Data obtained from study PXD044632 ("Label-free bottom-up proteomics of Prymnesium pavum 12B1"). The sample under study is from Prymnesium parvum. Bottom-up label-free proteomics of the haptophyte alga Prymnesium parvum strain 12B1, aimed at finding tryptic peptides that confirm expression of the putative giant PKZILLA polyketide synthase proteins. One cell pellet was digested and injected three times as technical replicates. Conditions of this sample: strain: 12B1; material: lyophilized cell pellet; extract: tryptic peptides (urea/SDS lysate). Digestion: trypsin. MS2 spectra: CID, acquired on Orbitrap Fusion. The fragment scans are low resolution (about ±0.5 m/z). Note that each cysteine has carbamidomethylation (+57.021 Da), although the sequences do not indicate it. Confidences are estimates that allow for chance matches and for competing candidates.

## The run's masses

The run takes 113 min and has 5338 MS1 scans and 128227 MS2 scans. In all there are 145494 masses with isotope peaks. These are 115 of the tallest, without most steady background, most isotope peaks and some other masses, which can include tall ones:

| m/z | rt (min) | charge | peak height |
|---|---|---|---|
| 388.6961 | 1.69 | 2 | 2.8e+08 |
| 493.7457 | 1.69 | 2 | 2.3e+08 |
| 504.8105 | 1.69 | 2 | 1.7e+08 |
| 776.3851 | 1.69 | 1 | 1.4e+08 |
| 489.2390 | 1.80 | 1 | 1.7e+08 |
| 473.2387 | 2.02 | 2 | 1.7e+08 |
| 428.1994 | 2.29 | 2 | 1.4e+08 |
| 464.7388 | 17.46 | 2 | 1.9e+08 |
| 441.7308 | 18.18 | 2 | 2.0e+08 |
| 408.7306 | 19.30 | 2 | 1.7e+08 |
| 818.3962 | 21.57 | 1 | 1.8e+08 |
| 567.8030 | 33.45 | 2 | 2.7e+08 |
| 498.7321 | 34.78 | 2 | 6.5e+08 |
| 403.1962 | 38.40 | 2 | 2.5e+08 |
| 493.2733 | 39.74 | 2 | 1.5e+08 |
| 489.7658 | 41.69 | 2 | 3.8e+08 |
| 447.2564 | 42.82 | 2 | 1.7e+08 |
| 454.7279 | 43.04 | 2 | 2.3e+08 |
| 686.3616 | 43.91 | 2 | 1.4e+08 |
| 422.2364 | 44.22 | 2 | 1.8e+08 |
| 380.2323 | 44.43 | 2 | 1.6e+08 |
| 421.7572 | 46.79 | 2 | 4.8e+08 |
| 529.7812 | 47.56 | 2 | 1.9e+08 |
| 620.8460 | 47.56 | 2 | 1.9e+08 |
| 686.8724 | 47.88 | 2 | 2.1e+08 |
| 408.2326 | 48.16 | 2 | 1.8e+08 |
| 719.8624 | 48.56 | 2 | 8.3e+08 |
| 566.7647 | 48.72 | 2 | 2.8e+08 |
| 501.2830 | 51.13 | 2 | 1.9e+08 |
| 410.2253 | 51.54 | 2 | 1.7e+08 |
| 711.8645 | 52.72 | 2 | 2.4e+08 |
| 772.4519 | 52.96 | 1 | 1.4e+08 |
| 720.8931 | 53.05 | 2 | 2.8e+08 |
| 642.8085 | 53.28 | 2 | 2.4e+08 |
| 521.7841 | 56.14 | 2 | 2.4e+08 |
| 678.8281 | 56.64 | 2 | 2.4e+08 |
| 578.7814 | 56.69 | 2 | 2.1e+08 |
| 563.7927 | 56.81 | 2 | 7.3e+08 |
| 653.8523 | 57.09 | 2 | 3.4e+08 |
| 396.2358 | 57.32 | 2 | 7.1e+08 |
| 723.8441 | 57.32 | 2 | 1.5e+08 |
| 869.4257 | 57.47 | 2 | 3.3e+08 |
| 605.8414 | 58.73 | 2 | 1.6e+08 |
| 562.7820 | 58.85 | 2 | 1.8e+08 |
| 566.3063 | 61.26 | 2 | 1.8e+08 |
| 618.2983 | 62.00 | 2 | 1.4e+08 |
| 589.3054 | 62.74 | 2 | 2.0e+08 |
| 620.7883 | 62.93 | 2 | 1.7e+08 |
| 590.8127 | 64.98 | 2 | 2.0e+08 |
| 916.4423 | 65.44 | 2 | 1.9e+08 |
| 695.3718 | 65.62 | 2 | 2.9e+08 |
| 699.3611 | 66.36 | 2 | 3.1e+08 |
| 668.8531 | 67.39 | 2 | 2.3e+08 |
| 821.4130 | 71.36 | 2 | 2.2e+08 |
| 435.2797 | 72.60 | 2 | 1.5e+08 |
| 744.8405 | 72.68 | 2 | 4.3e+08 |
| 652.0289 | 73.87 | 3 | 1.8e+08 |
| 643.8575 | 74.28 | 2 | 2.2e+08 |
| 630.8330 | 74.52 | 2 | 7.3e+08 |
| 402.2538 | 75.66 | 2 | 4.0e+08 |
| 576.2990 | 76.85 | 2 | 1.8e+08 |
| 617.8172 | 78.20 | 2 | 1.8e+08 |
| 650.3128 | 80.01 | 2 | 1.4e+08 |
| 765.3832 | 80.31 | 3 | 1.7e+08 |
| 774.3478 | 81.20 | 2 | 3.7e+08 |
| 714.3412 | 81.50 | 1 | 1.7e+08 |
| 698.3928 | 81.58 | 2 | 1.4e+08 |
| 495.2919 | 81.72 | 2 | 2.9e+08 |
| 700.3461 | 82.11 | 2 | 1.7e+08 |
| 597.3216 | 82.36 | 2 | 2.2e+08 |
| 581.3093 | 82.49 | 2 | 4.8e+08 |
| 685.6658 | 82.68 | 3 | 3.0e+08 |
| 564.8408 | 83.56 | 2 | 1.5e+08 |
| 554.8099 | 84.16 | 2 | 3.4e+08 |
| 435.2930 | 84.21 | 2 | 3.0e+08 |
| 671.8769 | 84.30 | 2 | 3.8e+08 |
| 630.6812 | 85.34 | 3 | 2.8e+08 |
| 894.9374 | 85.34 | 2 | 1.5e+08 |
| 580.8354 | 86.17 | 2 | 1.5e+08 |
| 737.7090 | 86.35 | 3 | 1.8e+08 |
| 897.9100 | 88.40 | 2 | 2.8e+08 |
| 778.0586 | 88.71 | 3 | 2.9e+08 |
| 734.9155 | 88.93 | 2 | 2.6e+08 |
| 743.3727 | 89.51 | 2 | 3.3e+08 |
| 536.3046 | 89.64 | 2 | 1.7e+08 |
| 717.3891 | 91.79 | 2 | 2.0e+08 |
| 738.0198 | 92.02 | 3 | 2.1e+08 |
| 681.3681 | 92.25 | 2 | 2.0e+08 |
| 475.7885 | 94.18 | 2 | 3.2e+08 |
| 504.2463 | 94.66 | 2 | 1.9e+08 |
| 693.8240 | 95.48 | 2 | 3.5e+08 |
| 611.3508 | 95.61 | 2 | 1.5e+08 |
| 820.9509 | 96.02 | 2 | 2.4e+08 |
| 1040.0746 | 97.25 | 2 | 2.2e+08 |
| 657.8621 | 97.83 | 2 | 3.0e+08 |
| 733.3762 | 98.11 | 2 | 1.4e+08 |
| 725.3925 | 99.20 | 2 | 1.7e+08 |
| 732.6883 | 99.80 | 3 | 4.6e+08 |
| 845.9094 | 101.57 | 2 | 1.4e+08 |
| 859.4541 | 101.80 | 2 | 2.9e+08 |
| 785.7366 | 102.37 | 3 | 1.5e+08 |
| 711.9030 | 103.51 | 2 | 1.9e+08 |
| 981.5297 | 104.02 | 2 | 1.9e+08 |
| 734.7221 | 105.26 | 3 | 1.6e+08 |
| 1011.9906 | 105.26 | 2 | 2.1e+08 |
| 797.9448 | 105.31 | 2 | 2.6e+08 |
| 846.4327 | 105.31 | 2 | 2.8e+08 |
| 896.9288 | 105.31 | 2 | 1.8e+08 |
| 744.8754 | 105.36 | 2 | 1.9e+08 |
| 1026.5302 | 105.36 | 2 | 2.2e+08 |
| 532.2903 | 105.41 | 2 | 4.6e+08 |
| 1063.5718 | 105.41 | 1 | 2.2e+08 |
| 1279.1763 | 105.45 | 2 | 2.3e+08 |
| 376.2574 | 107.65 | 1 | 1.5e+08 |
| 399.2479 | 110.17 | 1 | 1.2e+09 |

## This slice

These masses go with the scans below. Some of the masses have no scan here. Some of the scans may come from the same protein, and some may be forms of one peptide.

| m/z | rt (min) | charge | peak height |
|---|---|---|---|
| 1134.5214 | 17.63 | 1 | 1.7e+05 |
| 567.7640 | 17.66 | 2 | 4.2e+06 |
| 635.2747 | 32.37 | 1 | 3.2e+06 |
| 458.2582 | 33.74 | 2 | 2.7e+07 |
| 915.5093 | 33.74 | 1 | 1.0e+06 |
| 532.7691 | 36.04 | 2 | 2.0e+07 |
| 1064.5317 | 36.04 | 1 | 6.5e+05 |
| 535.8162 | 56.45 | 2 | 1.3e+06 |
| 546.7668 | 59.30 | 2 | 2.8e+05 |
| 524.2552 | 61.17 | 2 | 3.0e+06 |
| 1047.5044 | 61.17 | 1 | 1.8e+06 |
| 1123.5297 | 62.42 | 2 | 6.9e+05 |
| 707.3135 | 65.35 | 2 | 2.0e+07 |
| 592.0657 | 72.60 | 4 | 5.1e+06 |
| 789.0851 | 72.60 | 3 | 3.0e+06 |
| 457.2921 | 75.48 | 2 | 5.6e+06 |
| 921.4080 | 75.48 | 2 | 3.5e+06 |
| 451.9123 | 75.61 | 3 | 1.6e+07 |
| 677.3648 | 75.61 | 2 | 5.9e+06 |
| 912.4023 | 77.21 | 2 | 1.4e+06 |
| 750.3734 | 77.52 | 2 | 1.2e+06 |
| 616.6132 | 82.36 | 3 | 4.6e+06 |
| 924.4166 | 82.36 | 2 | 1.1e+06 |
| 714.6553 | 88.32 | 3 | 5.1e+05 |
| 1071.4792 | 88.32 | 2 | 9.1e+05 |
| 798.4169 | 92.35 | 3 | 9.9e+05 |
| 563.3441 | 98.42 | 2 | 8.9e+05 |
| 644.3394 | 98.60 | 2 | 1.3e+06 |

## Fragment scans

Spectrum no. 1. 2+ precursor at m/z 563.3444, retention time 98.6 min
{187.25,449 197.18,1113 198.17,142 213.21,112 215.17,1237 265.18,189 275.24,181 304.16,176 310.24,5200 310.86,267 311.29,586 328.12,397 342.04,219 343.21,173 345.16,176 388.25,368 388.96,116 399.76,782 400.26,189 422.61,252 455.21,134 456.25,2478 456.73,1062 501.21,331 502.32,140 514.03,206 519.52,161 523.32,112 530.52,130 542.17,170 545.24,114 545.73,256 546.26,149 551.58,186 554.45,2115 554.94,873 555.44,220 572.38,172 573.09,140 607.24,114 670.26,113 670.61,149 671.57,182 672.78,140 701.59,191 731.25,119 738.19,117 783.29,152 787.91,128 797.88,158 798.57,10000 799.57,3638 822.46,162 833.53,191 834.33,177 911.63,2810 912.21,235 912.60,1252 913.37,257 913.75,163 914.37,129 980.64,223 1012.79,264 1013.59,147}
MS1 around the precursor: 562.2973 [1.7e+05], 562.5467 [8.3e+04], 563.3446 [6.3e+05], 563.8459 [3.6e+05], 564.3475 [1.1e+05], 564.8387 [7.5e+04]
Peak labels:
y4+ 388.25
y5+ 501.21
y8+ 798.57
y8++ 399.76
y9+ 911.63
y9++ 456.25
y10+ 1012.79
b2+ 215.17
b3+ 328.12
b2-H2O+ 197.18
b3-H2O+ 310.24
a2+ 187.25
y5+ isotope 502.32
y8+ isotope 799.57
y10+ isotope 1013.59
Top hit: LTLPEALLGAK (confident)
From: J domain-containing protein (AB1Y20_019719, A0AB34JT47)

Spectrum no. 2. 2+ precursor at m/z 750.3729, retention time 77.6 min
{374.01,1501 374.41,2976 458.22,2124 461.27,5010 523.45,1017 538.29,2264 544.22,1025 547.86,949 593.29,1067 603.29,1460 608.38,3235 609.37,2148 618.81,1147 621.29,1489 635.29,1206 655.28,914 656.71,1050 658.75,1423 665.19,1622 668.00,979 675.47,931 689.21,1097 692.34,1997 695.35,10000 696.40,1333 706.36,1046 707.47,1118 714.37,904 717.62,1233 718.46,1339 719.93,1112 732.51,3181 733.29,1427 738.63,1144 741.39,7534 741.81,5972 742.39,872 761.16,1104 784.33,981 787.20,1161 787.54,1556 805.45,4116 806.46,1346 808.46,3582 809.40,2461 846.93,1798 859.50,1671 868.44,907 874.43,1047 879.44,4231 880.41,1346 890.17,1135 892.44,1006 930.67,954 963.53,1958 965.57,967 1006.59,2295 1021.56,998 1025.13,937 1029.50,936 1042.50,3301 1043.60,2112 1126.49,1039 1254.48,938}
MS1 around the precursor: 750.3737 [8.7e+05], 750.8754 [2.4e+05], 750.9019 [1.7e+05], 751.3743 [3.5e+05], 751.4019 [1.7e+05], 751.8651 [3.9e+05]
Peak labels:
y5+ 461.27
y6+ 608.38
y7+ 695.35
y8+ 808.46
y9+ 879.44
y10+ 1042.50
b5+ 458.22
b6+ 621.29
b7+ 692.34
b8+ 805.45
b9+ 892.44
b11+ 1126.49
b6-H2O+ 603.29
b9-H2O+ 874.43
b10-H2O+ 1021.56
a6+ 593.29
precursor-H2O++ 741.39
y7+ isotope 696.40
b8+ isotope 806.46
y9+ isotope 880.41
y10+ isotope 1043.60
Top hit: VATGEYALSFSGAAR (confident)
From: Profilin (AB1Y20_006417, A0AB34ICQ2)

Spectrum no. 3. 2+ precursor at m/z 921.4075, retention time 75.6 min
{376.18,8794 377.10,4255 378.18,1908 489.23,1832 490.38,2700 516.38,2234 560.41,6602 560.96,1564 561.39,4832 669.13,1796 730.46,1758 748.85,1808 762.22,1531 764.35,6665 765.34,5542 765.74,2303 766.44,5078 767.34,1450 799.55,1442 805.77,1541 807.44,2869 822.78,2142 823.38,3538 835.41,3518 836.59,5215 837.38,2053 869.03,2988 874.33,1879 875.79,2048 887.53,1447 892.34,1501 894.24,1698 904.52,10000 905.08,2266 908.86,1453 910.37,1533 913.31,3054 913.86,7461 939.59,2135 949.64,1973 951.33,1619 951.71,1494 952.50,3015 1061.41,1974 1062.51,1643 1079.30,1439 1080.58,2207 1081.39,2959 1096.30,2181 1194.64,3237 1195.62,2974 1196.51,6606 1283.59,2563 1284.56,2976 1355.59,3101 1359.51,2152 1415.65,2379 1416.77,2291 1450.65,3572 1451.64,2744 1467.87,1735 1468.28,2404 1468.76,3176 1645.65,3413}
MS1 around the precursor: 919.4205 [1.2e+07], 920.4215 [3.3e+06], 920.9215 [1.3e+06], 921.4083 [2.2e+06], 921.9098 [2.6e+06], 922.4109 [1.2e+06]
Peak labels:
y4+ 376.18
y5+ 489.23
y6+ 560.41
y8+ 764.35
y9+ 835.41
y12+ 1194.64
b8+ 892.34
b8-H2O+ 874.33
b10-NH3+ 1061.41
y12+ isotope 1195.62
Top hit: VVDNGYDEDAGFAIN[+0.9840]GGK (possible)
From: Uncharacterized protein (AB1Y20_011558, A0AB34IJH0), if the peptide is right

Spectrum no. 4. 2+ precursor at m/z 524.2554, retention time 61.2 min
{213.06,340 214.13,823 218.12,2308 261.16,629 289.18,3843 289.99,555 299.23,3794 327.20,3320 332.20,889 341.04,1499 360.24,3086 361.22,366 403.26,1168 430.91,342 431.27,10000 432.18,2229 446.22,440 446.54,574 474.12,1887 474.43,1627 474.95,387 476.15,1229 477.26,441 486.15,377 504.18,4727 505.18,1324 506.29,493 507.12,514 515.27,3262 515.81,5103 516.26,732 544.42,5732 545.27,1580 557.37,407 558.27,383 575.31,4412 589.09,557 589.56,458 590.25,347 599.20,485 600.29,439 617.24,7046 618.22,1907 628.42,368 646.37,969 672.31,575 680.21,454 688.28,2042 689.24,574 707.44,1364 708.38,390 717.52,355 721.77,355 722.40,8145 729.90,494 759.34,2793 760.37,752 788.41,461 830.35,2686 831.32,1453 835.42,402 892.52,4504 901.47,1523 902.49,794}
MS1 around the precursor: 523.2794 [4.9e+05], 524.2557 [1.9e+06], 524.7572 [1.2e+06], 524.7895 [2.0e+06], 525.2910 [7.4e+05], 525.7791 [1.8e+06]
Peak labels:
y2+ 218.12
y3+ 289.18
y4+ 360.24
y5+ 431.27
y6+ 544.42
y7+ 707.44
b4+ 341.04
b5+ 504.18
b6+ 617.24
b7+ 688.28
b8+ 759.34
b9+ 830.35
b10+ 901.47
b5-H2O+ 486.15
b6-H2O+ 599.20
a5+ 476.15
precursor-H2O++ 515.27
y4+ isotope 361.22
y5+ isotope 432.18
b5+ isotope 505.18
y6+ isotope 545.27
b6+ isotope 618.22
b7+ isotope 689.24
y7+ isotope 708.38
b8+ isotope 760.37
b9+ isotope 831.32
b10+ isotope 902.49
Top hit: [-17.0265]-QGGDYIAAAAK (confident)
From: Uncharacterized protein (AB1Y20_011558, A0AB34IJH0)

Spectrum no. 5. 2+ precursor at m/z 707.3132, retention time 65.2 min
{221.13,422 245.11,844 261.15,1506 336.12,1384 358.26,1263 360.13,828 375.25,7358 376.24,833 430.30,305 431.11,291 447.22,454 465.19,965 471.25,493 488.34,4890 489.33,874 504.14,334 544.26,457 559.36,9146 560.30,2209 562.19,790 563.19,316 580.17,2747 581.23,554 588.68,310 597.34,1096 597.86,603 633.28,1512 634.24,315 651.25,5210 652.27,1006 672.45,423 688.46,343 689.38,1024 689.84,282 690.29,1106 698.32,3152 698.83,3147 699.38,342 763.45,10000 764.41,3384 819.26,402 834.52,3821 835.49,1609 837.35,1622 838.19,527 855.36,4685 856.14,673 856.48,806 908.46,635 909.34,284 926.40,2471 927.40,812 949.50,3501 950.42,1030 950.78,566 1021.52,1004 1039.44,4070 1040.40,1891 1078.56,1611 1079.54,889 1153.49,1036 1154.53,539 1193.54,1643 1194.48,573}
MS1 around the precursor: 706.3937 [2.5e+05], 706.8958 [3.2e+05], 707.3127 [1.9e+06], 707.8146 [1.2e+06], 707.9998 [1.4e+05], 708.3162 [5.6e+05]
Peak labels:
y3+ 261.15
y4+ 375.25
y5+ 488.34
y6+ 559.36
y8+ 763.45
y9+ 834.52
y10+ 949.50
y11+ 1078.56
y12+ 1193.54
y12++ 597.34
b2+ 221.13
b3+ 336.12
b4+ 465.19
b5+ 580.17
b6+ 651.25
b8+ 855.36
b9+ 926.40
b10+ 1039.44
b11+ 1153.49
y4-NH3+ 358.26
y5-NH3+ 471.25
y7-H2O+ 688.46
y7-NH3+ 689.38
b4-H2O+ 447.22
b5-H2O+ 562.19
b6-H2O+ 633.28
b7-H2O+ 690.29
b8-H2O+ 837.35
b9-H2O+ 908.46
b10-H2O+ 1021.52
precursor-H2O++ 698.32
y4+ isotope 376.24
y5+ isotope 489.33
y6+ isotope 560.30
b5+ isotope 581.23
b6+ isotope 652.27
y8+ isotope 764.41
y9+ isotope 835.49
b8-H2O+ isotope 838.19
b9-H2O+ isotope 909.34
b9+ isotope 927.40
y10+ isotope 950.42
b10+ isotope 1040.40
y11+ isotope 1079.54
b11+ isotope 1154.53
y12+ isotope 1194.48
Top hit: GYDEDAGFAINGGK (confident)
From: Uncharacterized protein (AB1Y20_011558, A0AB34IJH0)

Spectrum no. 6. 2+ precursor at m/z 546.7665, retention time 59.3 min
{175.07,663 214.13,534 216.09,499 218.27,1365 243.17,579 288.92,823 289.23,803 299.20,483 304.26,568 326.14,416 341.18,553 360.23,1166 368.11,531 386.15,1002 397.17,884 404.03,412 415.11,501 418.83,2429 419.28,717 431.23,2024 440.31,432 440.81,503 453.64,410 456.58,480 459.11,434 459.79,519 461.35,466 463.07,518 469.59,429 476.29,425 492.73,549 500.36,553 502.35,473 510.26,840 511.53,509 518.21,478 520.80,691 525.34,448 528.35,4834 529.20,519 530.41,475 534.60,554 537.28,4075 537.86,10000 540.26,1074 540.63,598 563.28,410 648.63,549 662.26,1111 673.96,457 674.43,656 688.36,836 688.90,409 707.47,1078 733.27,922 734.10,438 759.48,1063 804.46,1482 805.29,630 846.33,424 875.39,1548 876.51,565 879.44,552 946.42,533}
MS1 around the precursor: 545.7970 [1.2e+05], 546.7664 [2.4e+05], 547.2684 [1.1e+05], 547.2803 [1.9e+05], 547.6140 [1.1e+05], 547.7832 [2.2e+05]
Against scan 4, the neutral mass is about 45.02 Da heavier. The peaks in common include scan 4's y2+, y3+, y4+, y5+ and y7+. Shifted by that mass: scan 4's b4+ to 386.15, b6+ to 662.26, b7+ to 733.27, b9+ to 875.39, b10+ to 946.42.
Peak labels:
y2+ 218.27
y3+ 289.23
y4+ 360.23
y5+ 431.23
y5++ 216.09
y7+ 707.47
y9+ 879.44
b2+ 214.13
b4+ 386.15
b6+ 662.26
b7+ 733.27
b9+ 875.39
b10+ 946.42
b4-H2O+ 368.11
a3+ 243.17
y8-H2O+ or b8+ 804.46
precursor-H2O++ 537.86
b7+ isotope 734.10
b9+ isotope 876.51
Top hit: [+27.9949]-QGGDYIAAAAK (probable)
From: Uncharacterized protein (AB1Y20_011558, A0AB34IJH0)

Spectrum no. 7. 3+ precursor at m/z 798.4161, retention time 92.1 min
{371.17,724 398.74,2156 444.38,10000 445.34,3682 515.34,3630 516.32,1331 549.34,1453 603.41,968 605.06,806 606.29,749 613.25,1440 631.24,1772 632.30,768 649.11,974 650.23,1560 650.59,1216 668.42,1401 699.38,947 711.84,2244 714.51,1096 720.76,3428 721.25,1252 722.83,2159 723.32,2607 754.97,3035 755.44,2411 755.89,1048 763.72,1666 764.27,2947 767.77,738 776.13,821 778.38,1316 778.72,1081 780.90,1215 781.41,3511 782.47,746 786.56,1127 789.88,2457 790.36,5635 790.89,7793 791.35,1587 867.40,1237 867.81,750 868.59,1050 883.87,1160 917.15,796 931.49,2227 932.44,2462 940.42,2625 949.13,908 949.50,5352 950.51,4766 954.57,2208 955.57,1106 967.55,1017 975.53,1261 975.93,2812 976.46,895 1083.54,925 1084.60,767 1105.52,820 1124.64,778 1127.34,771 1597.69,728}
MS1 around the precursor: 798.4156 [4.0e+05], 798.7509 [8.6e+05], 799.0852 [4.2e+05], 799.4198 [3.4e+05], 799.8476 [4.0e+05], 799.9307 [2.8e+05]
Peak labels:
y4+ 444.38
y5+ 515.34
y7+ 699.38
y8++ 398.74
y9+ 867.40
y10+ 954.57
y11+ 1083.54
y14++ 723.32
b8+ 949.50
b12++ 720.76
b14+ 1597.69
b16++ 883.87
b17++ 940.42
b18++ 975.93
b13-H2O++ 754.97
b14-H2O++ 790.36
b13++ or y15-NH3++ 764.27
y4+ isotope 445.34
y5+ isotope 516.32
y10+ isotope 955.57
y11+ isotope 1084.60
Top hit: [+27.9949]-IFLHHSSVPYTESAPALAPVTK (possible) / IFLHHSS[+27.9949]VPYTESAPALAPVTK (unlikely)
These differ only in where the modification sits.
From: Uncharacterized protein (AB1Y20_011558, A0AB34IJH0), if the peptide is right

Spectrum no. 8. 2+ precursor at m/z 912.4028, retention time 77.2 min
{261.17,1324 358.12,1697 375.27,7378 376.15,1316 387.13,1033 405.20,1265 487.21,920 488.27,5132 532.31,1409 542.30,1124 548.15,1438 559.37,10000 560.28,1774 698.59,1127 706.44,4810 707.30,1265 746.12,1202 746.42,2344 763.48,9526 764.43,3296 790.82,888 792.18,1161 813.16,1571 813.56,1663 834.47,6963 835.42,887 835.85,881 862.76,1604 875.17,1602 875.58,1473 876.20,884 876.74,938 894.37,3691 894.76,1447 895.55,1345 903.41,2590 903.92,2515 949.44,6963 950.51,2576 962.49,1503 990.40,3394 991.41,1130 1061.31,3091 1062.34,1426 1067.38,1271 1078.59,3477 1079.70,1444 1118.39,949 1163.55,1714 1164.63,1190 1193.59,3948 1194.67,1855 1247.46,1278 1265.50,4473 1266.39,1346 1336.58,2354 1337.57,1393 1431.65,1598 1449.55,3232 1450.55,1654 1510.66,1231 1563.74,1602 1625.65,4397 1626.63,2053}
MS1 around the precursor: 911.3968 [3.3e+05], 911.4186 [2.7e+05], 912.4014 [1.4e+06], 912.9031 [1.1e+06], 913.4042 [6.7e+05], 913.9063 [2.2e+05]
Against scan 5, this peptide measures about 410.18 Da heavier. Recurring here: that scan's y4+, y5+, y6+, y8+, y9+, y10+, y11+ and y12+. Moved by the same mass: scan 5's b5+ to 990.40 (b9+ here), b6+ to 1061.31 (b10+ here), b8+ to 1265.50 (b12+ here), b9+ to 1336.58 (b13+ here), b10+ to 1449.55 (b14+ here).
Peak labels:
y3+ 261.17
y4+ 375.27
y5+ 488.27
y6+ 559.37
y7+ 706.44
y8+ 763.48
y9+ 834.47
y10+ 949.44
y11+ 1078.59
y12+ 1193.59
y15+ 1510.66
y16+ 1625.65
y16++ 813.56
b9+ 990.40
b10+ 1061.31
b11+ 1118.39
b12+ 1265.50
b13+ 1336.58
b14+ 1449.55
b15+ 1563.74
y4-NH3+ 358.12
y6-NH3+ 542.30
b12-H2O+ 1247.46
b14-H2O+ 1431.65
b7+ or y8-NH3+ 746.42
precursor-H2O++ 903.41
y4+ isotope 376.15
y6+ isotope 560.28
y7+ isotope 707.30
y8+ isotope 764.43
y9+ isotope 835.42
y10+ isotope 950.51
b9+ isotope 991.41
b10+ isotope 1062.34
y11+ isotope 1079.70
y12+ isotope 1194.67
b12+ isotope 1266.39
b13+ isotope 1337.57
b14+ isotope 1450.55
y16+ isotope 1626.63
Top hit: VVDN[-17.0265]GYDEDAGFAINGGK (likely)
From: Uncharacterized protein (AB1Y20_011558, A0AB34IJH0), if the peptide is right

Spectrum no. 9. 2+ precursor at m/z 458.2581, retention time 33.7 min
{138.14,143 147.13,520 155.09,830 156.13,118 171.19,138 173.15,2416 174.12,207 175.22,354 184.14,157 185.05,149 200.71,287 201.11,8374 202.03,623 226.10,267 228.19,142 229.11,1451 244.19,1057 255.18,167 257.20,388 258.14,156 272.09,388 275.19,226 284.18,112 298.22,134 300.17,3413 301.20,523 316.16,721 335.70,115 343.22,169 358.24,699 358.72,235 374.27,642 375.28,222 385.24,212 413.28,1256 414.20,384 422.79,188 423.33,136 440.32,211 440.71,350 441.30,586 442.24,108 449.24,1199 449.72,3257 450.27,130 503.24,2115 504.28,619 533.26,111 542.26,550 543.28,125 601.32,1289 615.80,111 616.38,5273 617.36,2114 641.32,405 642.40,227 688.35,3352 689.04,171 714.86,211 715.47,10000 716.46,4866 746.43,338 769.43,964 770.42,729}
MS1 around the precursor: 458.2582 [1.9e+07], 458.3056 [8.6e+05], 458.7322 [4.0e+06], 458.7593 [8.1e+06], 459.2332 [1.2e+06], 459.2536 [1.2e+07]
Peak labels:
y1+ 147.13
y2+ 275.19
y3+ 374.27
y4+ 503.24
y5+ 616.38
y6+ 715.47
y6++ 358.24
b2+ 201.11
b3+ 300.17
b4+ 413.28
b5+ 542.26
b6+ 641.32
b7+ 769.43
y2-H2O+ 257.20
a2+ 173.15
a3+ 272.09
a4+ 385.24
precursor-H2O++ 449.72
y3+ isotope 375.28
b4+ isotope 414.20
y4+ isotope 504.28
b5+ isotope 543.28
y5+ isotope 617.36
y6+ isotope 716.46
Top hit: AEVLEVQK (confident)
From: Uncharacterized protein (AB1Y20_011558, A0AB34IJH0)

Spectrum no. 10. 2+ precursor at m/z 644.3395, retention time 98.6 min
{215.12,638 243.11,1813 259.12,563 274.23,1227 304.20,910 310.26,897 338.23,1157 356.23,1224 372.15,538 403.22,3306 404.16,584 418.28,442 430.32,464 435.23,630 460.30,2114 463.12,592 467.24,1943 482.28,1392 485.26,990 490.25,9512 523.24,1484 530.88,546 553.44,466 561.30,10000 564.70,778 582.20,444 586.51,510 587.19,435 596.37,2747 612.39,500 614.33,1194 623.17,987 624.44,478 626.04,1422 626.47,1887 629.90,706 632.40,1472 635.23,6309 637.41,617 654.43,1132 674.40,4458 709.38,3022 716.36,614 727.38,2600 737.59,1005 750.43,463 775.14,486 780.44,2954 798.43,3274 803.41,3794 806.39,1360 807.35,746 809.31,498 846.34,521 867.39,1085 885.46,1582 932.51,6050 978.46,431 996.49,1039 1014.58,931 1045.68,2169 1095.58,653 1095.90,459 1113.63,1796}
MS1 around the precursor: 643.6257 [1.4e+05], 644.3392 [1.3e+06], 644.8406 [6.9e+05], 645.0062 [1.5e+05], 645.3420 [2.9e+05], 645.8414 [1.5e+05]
Peak labels:
y2+ 274.23
y3+ 403.22
y4+ 490.25
y5+ 561.30
y6+ 674.40
y7+ 803.41
y8+ 932.51
y9+ 1045.68
y9++ 523.24
b2+ 243.11
b3+ 356.23
b4+ 485.26
b5+ 614.33
b6+ 727.38
b7+ 798.43
b8+ 885.46
b9+ 1014.58
b10+ 1113.63
b3-H2O+ 338.23
b4-H2O+ 467.24
b5-H2O+ 596.37
b6-H2O+ 709.38
b7-H2O+ 780.44
b8-H2O+ 867.39
b9-H2O+ 996.49
b10-H2O+ 1095.58
a2+ 215.12
precursor-H2O++ 635.23
y3+ isotope 404.16
Top hit: ELIEELASEVR (confident)
From: J domain-containing protein (AB1Y20_019719, A0AB34JT47)

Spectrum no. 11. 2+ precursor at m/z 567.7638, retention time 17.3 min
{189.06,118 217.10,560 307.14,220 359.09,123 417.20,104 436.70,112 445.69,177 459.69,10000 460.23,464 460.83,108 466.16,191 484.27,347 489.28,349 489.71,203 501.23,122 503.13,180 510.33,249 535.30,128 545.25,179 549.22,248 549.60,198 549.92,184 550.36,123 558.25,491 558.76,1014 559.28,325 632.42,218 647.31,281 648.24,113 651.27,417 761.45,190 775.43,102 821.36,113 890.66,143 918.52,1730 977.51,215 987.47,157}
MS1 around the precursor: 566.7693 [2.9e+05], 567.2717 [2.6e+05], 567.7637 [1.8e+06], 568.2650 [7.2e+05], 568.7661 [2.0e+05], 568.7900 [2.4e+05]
Peak labels:
y5+ 632.42
y8++ 510.33
a2+ 217.10
precursor-H2O++ 558.76
Top hit: DEEESKLER (probable) / SEPGLSNSSEK (unlikely)
The fragments do not clearly separate these candidates.
From: Uncharacterized protein (AB1Y20_002905, A0AB34JCZ1)

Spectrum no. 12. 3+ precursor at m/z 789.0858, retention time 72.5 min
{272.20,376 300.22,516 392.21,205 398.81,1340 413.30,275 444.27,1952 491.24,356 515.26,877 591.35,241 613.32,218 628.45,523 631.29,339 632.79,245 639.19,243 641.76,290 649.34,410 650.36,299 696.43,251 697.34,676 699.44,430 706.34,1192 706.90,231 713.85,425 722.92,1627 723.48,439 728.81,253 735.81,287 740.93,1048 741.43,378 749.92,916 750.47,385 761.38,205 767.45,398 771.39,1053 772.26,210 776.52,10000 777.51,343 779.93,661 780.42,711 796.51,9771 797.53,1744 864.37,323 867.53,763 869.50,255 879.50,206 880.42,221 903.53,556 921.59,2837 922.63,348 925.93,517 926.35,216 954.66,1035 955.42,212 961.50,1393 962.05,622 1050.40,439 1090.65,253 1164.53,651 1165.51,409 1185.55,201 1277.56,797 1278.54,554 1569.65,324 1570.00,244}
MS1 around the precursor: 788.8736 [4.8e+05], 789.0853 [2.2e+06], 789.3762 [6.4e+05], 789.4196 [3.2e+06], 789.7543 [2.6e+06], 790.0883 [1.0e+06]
Peak labels:
y4+ 444.27
y5+ 515.26
y6+ 628.45
y7+ 699.44
y8+ 796.51
y8++ 398.81
y9+ 867.53
y10+ 954.66
y14++ 722.92
b8+ 921.59
b10++ 591.35
b12++ 706.34
b13++ 749.92
b14+ 1569.65
b16++ 869.50
b17++ 925.93
b18++ 961.50
b8-H2O+ 903.53
b13-H2O++ 740.93
b14-H2O++ 776.52
y8+ isotope 797.53
b8+ isotope 922.63
Top hit: IFLHHSSVPYTESAPALAPVTK (confident)
From: Uncharacterized protein (AB1Y20_011558, A0AB34IJH0)

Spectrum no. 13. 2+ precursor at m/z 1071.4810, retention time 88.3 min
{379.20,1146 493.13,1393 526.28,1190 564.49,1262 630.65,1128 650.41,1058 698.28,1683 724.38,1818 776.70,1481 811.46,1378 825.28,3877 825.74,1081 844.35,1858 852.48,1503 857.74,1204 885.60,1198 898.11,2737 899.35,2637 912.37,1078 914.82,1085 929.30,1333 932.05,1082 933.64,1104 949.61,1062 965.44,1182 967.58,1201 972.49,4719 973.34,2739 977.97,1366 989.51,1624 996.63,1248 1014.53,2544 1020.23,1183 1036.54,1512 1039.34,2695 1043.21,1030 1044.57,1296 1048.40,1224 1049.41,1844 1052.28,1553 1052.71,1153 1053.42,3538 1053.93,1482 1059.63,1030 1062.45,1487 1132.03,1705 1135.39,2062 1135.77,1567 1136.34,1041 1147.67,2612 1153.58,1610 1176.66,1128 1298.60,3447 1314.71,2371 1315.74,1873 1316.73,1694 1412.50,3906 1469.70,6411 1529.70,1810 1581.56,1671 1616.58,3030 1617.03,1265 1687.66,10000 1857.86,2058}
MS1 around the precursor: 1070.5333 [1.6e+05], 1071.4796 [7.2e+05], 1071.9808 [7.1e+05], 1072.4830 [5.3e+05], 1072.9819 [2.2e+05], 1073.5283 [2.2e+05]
Peak labels:
y5+ 493.13
y6+ 564.49
y7+ 724.38
y8+ 825.28
y9+ 972.49
y10+ 1135.39
y11+ 1298.60
y12+ 1412.50
y13+ 1469.70
y14+ 1616.58
y15+ 1687.66
y17+ 1857.86
y17++ 929.30
y19++ 1014.53
b6+ 526.28
b9+ 844.35
b10-H2O+ 989.51
b11-NH3+ 1153.58
precursor-H2O++ 1062.45
y9+ isotope 973.34
Top hit: NGIGIAM[+15.9949]GNYYFTCATTGSK (confident)
From: Uncharacterized protein (AB1Y20_011558, A0AB34IJH0)

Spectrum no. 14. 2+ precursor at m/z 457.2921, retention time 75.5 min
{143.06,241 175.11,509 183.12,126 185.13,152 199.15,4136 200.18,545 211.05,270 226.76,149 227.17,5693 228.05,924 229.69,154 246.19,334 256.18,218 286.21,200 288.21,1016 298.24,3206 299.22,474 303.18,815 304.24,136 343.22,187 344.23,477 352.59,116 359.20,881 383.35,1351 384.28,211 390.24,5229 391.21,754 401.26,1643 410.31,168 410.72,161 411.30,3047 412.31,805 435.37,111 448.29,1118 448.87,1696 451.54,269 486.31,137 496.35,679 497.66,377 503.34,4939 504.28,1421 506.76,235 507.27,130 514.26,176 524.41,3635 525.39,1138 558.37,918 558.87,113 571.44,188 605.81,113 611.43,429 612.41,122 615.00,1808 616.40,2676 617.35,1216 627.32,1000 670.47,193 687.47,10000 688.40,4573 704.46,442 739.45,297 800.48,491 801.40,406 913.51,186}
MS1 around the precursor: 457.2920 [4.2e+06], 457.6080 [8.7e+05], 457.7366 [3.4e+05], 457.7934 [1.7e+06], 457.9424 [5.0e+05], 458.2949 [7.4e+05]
Peak labels:
y1+ 175.11
y2+ 303.18
y3+ 390.24
y4+ 503.34
y5+ 616.40
y6+ 687.47
y6++ 344.23
y7+ 800.48
b2+ 227.17
b3+ 298.24
b4+ 411.30
b5+ 524.41
b6+ 611.43
b7+ 739.45
y2-NH3+ 286.21
a2+ 199.15
a4+ 383.35
a5+ 496.35
precursor-H2O++ 448.29
y3+ isotope 391.21
b4+ isotope 412.31
y4+ isotope 504.28
b5+ isotope 525.39
b6+ isotope 612.41
y5+ isotope 617.35
y6+ isotope 688.40
Top hit: LLALLSQR (confident)
From: Profilin (AB1Y20_006417, A0AB34ICQ2)

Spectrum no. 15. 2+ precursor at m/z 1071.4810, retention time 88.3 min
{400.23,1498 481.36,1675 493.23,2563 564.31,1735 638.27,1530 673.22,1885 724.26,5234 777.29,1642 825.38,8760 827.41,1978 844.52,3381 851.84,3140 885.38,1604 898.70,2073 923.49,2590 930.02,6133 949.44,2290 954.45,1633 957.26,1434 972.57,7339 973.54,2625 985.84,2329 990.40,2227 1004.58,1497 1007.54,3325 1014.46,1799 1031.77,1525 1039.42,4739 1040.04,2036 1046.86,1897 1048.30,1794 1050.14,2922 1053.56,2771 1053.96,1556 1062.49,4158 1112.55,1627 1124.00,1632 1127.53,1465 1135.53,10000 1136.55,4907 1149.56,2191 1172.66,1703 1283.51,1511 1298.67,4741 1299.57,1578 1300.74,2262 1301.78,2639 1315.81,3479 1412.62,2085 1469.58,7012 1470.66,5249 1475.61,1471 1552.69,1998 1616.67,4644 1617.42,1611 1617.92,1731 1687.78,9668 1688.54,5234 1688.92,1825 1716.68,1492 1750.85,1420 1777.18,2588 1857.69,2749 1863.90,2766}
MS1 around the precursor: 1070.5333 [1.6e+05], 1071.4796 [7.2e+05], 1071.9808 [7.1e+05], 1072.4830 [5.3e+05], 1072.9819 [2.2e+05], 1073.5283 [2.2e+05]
Same precursor as scan 13 and at about the same time. Shared peaks include scan 13's y10+, y11+, y12+, y13+, y14+, y15+, y17+ and y19++.
Peak labels:
y5+ 493.23
y6+ 564.31
y7+ 724.26
y8+ 825.38
y9+ 972.57
y10+ 1135.53
y11+ 1298.67
y12+ 1412.62
y13+ 1469.58
y14+ 1616.67
y15+ 1687.78
y17+ 1857.69
y19++ 1014.46
b7+ 673.22
b9+ 844.52
b10+ 1007.54
b16+ 1750.85
y9-H2O+ 954.45
b9-NH3+ 827.41
b10-NH3+ 990.40
b12-NH3+ 1300.74
precursor-H2O++ 1062.49
y9+ isotope 973.54
y10+ isotope 1136.55
y13+ isotope 1470.66
Top hit: NGIGIAM[+15.9949]GNYYFTCATTGSK (confident)
From: Uncharacterized protein (AB1Y20_011558, A0AB34IJH0)

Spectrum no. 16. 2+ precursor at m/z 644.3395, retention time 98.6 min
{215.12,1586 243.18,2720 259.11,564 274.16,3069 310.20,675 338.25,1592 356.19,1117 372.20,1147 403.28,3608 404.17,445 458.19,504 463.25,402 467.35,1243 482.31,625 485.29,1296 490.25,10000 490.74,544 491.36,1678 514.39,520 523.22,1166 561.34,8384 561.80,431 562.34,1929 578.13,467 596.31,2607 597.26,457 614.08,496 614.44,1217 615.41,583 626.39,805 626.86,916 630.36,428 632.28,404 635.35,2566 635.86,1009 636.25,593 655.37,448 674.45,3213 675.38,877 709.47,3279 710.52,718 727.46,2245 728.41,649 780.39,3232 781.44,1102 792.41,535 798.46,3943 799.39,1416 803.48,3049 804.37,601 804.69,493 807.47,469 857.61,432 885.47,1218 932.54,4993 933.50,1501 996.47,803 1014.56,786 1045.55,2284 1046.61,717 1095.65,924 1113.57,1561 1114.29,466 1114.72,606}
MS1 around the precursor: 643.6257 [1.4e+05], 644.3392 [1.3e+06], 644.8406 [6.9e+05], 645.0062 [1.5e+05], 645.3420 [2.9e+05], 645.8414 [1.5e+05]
The same precursor as scan 10 and at about the same time. Recurring here: scan 10's y3+, y4+, y5+, y6+, y7+, y8+, y9+ and y9++.
Peak labels:
y2+ 274.16
y3+ 403.28
y4+ 490.25
y5+ 561.34
y6+ 674.45
y7+ 803.48
y8+ 932.54
y9+ 1045.55
y9++ 523.22
b2+ 243.18
b3+ 356.19
b4+ 485.29
b5+ 614.44
b6+ 727.46
b7+ 798.46
b8+ 885.47
b9+ 1014.56
b10+ 1113.57
b3-H2O+ 338.25
b4-H2O+ 467.35
b5-H2O+ 596.31
b6-H2O+ 709.47
b7-H2O+ 780.39
b9-H2O+ 996.47
b10-H2O+ 1095.65
a2+ 215.12
precursor-H2O++ 635.35
y3+ isotope 404.17
b5-H2O+ isotope 597.26
b5+ isotope 615.41
y6+ isotope 675.38
b6-H2O+ isotope 710.52
b6+ isotope 728.41
b7-H2O+ isotope 781.44
b7+ isotope 799.39
y7+ isotope 804.37
y8+ isotope 933.50
y9+ isotope 1046.61
Top hit: ELIEELASEVR (confident)
From: J domain-containing protein (AB1Y20_019719, A0AB34JT47)

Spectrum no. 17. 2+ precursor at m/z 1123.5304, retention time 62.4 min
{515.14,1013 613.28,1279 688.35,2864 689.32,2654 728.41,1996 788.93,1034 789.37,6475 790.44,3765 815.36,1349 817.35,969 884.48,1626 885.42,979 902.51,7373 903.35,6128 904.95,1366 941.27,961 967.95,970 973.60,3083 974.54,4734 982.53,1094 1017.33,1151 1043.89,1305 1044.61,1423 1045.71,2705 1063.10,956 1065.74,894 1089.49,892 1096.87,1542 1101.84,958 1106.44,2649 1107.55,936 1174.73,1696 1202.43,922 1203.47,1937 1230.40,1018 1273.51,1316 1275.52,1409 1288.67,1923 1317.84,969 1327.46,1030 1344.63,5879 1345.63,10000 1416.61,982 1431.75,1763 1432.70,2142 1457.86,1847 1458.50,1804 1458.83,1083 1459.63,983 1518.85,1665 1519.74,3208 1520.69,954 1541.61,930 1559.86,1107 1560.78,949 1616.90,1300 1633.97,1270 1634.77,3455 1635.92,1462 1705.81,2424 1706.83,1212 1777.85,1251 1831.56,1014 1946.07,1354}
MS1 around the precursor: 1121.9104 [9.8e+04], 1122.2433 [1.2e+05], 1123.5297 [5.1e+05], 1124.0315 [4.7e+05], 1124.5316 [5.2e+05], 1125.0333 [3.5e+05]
Peak labels:
y6+ 688.35
y7+ 789.37
y8+ 902.51
y9+ 973.60
y10+ 1044.61
y15+ 1431.75
y16+ 1518.85
y17+ 1633.97
y17++ 817.35
y22++ 1017.33
b8+ 613.28
b9+ 728.41
b10+ 815.36
b15+ 1202.43
b16+ 1273.51
b11-H2O+ or y8-H2O+ 884.48
b17+ or y14+ 1344.63
y7+ isotope 790.44
Top hit: AAAAGEAADSSGGGEAALTNSALQR (probable)
From: Uncharacterized protein (AB1Y20_002905, A0AB34JCZ1)

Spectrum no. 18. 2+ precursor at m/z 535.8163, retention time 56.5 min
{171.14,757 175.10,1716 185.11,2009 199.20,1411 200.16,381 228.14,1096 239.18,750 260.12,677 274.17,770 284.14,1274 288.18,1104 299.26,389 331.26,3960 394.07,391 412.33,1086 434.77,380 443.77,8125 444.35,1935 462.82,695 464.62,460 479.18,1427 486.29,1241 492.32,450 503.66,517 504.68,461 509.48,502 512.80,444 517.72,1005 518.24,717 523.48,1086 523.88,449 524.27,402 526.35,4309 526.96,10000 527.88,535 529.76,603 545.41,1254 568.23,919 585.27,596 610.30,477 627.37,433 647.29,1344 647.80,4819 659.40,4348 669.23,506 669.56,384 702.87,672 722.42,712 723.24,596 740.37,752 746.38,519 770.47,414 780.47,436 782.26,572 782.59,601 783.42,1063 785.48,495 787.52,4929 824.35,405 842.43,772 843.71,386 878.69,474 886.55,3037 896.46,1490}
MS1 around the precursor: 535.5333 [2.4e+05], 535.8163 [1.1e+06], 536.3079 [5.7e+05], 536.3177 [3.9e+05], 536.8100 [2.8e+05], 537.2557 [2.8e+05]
Peak labels:
y1+ 175.10
y2+ 274.17
y3+ 331.26
y4+ 444.35
y5+ 545.41
y6+ 659.40
y7+ 787.52
y8+ 886.55
y8++ 443.77
y9++ 479.18
b2+ 185.11
b3+ 284.14
b4+ 412.33
b5+ 526.35
b6+ 627.37
b7+ 740.37
b9+ 896.46
y7-NH3+ 770.47
b6-NH3+ 610.30
b7-H2O+ 722.42
b8-NH3+ 780.47
precursor-H2O++ 526.96
Top hit: LAVQNTLGVR (confident)
From: Uncharacterized protein (AB1Y20_002905, A0AB34JCZ1)

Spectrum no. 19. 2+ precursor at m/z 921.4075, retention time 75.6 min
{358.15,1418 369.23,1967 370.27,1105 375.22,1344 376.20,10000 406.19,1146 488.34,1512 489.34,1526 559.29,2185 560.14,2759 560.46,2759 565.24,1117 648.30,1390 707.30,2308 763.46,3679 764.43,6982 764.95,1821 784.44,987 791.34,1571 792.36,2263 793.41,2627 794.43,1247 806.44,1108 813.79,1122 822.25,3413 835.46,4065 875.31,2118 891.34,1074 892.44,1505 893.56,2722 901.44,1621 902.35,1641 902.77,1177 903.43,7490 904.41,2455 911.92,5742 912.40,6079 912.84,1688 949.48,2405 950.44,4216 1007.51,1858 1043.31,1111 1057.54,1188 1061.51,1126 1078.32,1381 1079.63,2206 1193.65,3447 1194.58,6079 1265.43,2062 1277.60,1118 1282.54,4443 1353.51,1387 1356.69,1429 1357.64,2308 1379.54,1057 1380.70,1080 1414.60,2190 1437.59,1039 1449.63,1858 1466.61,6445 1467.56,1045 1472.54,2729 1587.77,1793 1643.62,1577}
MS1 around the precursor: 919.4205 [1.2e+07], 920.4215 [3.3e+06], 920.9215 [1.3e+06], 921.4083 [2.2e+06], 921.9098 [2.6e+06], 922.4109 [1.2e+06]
Peak labels:
y4+ 376.20
y5+ 489.34
y6+ 560.46
y7+ 707.30
y8+ 764.43
y9+ 835.46
y10+ 950.44
y11+ 1079.63
y12+ 1194.58
y13+ 1357.64
y14+ 1414.60
y15++ 764.95
y16+ 1643.62
y16++ 822.25
b6+ 648.30
b7+ 763.46
b8+ 892.44
b9+ 1007.51
b10+ 1078.32
b12+ 1282.54
b13+ 1353.51
b14+ 1466.61
y4-H2O+ 358.15
b8-NH3+ 875.31
b12-NH3+ 1265.43
b14-NH3+ 1449.63
y11-H2O+ or b10-NH3+ 1061.51
precursor-H2O++ 912.40
b14+ isotope 1467.56
Top hit: VVDNGYDEDAGFAIN[+0.9840]GGK (probable)
From: Uncharacterized protein (AB1Y20_011558, A0AB34IJH0)

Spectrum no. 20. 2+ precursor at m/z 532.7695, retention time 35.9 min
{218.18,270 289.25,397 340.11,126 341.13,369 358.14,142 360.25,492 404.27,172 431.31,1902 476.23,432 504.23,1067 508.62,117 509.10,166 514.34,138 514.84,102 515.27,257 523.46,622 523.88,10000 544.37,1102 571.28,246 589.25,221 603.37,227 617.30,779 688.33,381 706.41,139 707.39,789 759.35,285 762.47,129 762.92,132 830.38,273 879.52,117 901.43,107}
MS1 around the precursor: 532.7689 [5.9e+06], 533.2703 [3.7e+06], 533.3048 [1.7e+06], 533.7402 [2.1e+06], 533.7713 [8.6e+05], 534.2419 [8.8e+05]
Relative to scan 4, this peptide measures about 17.03 Da heavier. Shared peaks include that scan's y2+, y3+, y4+, y5+, y6+ and y7+. Shifted by that mass: that scan's b4+ to 358.14.
Peak labels:
y2+ 218.18
y3+ 289.25
y4+ 360.25
y5+ 431.31
y6+ 544.37
y7+ 707.39
b4+ 358.14
b4-H2O+ 340.11
b4-NH3+ 341.13
b5-NH3+ 504.23
b6-NH3+ 617.30
b7-NH3+ 688.33
b8-NH3+ 759.35
b9-NH3+ 830.38
precursor-H2O++ 523.88
Top hit: QGGDYIAAAAK (confident)
From: Uncharacterized protein (AB1Y20_011558, A0AB34IJH0)

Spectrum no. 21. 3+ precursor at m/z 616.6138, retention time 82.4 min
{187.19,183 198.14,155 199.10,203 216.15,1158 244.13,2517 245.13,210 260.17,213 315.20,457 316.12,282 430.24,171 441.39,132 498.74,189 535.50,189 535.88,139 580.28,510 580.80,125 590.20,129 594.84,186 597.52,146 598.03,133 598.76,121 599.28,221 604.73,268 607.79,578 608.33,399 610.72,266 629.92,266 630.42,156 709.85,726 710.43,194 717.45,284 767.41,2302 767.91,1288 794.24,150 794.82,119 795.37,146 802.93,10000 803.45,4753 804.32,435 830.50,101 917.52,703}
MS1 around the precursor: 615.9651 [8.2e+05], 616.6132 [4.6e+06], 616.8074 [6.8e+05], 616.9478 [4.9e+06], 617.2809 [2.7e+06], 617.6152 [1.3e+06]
Peak labels:
y2+ 260.17
y6+ 767.41
y9++ 580.28
y10++ 629.92
y11++ 709.85
y13++ 802.93
b2+ 244.13
b3+ 315.20
a2+ 216.15
precursor-H2O+++ 610.72
Top hit: GWADCVYDNHQIELK (confident)
From: Uncharacterized protein (AB1Y20_011558, A0AB34IJH0)

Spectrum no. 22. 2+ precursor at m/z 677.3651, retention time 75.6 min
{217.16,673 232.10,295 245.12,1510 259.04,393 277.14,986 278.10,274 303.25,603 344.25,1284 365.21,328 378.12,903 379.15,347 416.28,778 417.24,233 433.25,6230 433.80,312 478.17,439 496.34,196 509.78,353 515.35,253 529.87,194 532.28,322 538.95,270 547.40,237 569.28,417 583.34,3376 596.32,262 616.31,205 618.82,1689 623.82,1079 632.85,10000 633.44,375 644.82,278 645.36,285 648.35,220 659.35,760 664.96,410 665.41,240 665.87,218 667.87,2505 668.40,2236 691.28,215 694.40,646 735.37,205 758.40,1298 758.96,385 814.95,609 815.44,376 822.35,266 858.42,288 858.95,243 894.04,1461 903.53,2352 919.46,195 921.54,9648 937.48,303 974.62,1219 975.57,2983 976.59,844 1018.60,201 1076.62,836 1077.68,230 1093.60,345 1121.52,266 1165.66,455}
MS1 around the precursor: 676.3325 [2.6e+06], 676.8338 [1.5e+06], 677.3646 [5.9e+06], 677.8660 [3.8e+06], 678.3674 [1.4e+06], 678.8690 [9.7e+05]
Peak labels:
y4+ 433.25
y5+ 532.28
y10+ 1093.60
y10++ 547.40
b5+ 648.35
b6+ 735.37
b7+ 822.35
b8+ 921.54
b9+ 1018.60
b10+ 1165.66
b10++ 583.34
b11++ 632.85
b8-H2O+ 903.53
precursor-H2O++ 668.40
Top hit: IFLHHSSVPFVA (confident)
From: Uncharacterized protein (AB1Y20_011558, A0AB34IJH0)

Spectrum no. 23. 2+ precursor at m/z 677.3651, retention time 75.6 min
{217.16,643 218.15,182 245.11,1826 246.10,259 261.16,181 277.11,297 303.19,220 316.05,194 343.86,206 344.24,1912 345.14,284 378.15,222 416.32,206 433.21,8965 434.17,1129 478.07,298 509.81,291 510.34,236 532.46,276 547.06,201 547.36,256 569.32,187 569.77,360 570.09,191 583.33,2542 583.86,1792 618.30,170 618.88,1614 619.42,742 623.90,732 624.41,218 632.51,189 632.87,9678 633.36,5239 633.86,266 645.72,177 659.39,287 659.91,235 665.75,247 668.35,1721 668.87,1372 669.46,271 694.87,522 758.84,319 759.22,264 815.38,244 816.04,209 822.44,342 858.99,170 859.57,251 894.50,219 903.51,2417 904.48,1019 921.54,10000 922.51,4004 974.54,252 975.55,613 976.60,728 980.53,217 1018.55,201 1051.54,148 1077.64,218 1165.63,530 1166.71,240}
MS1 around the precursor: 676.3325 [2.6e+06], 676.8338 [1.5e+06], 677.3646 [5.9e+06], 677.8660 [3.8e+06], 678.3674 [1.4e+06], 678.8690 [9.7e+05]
Same precursor as scan 22 and at about the same time. Shared peaks include that scan's b8+, b9+, b10+, b10++, b11++, y4+, y5+ and y10++.
Peak labels:
y4+ 433.21
y5+ 532.46
y6+ 619.42
y9+ 980.53
y10++ 547.36
b2+ 261.16
b7+ 822.44
b8+ 921.54
b9+ 1018.55
b10+ 1165.63
b10++ 583.33
b11++ 632.87
b8-H2O+ 903.51
precursor-H2O++ 668.35
y4+ isotope 434.17
b8-H2O+ isotope 904.48
b8+ isotope 922.51
b10+ isotope 1166.71
Top hit: IFLHHSSVPFVA (confident)
From: Uncharacterized protein (AB1Y20_011558, A0AB34IJH0)

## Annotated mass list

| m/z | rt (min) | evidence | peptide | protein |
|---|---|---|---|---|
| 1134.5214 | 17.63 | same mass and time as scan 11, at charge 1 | DEEESKLER | Uncharacterized protein (A0AB34JCZ1) |
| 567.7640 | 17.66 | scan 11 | DEEESKLER | Uncharacterized protein (A0AB34JCZ1) |
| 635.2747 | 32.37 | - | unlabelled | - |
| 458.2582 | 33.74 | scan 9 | AEVLEVQK | Uncharacterized protein (A0AB34IJH0) |
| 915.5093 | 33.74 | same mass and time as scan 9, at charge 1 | AEVLEVQK | Uncharacterized protein (A0AB34IJH0) |
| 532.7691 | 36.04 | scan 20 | QGGDYIAAAAK | Uncharacterized protein (A0AB34IJH0) |
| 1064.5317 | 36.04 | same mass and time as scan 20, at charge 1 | QGGDYIAAAAK | Uncharacterized protein (A0AB34IJH0) |
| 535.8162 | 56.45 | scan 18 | LAVQNTLGVR | Uncharacterized protein (A0AB34JCZ1) |
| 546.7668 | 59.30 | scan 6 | [+27.9949]-QGGDYIAAAAK | Uncharacterized protein (A0AB34IJH0) |
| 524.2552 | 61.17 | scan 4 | [-17.0265]-QGGDYIAAAAK | Uncharacterized protein (A0AB34IJH0) |
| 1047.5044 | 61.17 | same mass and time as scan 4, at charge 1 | [-17.0265]-QGGDYIAAAAK | Uncharacterized protein (A0AB34IJH0) |
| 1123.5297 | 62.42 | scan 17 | AAAAGEAADSSGGGEAALTNSALQR | Uncharacterized protein (A0AB34JCZ1) |
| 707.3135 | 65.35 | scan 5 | GYDEDAGFAINGGK | Uncharacterized protein (A0AB34IJH0) |
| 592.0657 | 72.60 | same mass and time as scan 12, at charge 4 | IFLHHSSVPYTESAPALAPVTK | Uncharacterized protein (A0AB34IJH0) |
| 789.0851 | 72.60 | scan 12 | IFLHHSSVPYTESAPALAPVTK | Uncharacterized protein (A0AB34IJH0) |
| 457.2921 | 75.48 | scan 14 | LLALLSQR | Profilin (A0AB34ICQ2) |
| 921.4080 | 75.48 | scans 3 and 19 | VVDNGYDEDAGFAIN[+0.9840]GGK | Uncharacterized protein (A0AB34IJH0) |
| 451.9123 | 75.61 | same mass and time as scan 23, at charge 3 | IFLHHSSVPFVA | Uncharacterized protein (A0AB34IJH0) |
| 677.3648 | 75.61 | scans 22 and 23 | IFLHHSSVPFVA | Uncharacterized protein (A0AB34IJH0) |
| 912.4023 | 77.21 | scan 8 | VVDN[-17.0265]GYDEDAGFAINGGK (uncertain) | Uncharacterized protein (A0AB34IJH0), if the peptide is right |
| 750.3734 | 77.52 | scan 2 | VATGEYALSFSGAAR | Profilin (A0AB34ICQ2) |
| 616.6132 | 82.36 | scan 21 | GWADCVYDNHQIELK | Uncharacterized protein (A0AB34IJH0) |
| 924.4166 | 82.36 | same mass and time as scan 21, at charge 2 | GWADCVYDNHQIELK | Uncharacterized protein (A0AB34IJH0) |
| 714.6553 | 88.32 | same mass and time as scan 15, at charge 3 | NGIGIAM[+15.9949]GNYYFTCATTGSK | Uncharacterized protein (A0AB34IJH0) |
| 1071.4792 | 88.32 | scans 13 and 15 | NGIGIAM[+15.9949]GNYYFTCATTGSK | Uncharacterized protein (A0AB34IJH0) |
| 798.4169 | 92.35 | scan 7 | [+27.9949]-IFLHHSSVPYTESAPALAPVTK (uncertain) | Uncharacterized protein (A0AB34IJH0), if the peptide is right |
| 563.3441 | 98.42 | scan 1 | LTLPEALLGAK | J domain-containing protein (A0AB34JT47) |
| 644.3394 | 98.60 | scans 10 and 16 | ELIEELASEVR | J domain-containing protein (A0AB34JT47) |

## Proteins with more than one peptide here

- Scans 1, 10 and 16: 2 peptides of J domain-containing protein (AB1Y20_019719, A0AB34JT47). These scans cover residues 270-280 and 340-350 of its 374 residues.
- Scans 2 and 14: 2 peptides of Profilin (AB1Y20_006417, A0AB34ICQ2). These scans cover residues 97-104 and 129-143 of its 197 residues.
- Scans 4, 5, 6, 9, 12, 13, 15, 19, 20, 21, 22 and 23: 8 peptides of Uncharacterized protein (AB1Y20_011558, A0AB34IJH0). These scans cover residues 472-504, 543-572, 587-597, 671-690 and 709-720 of its 720 residues. Scans 3, 7 and 8 may belong here too.
- Scans 11, 17 and 18: 3 peptides of Uncharacterized protein (AB1Y20_002905, A0AB34JCZ1). These scans cover residues 116-125, 219-243 and 343-351 of its 359 residues.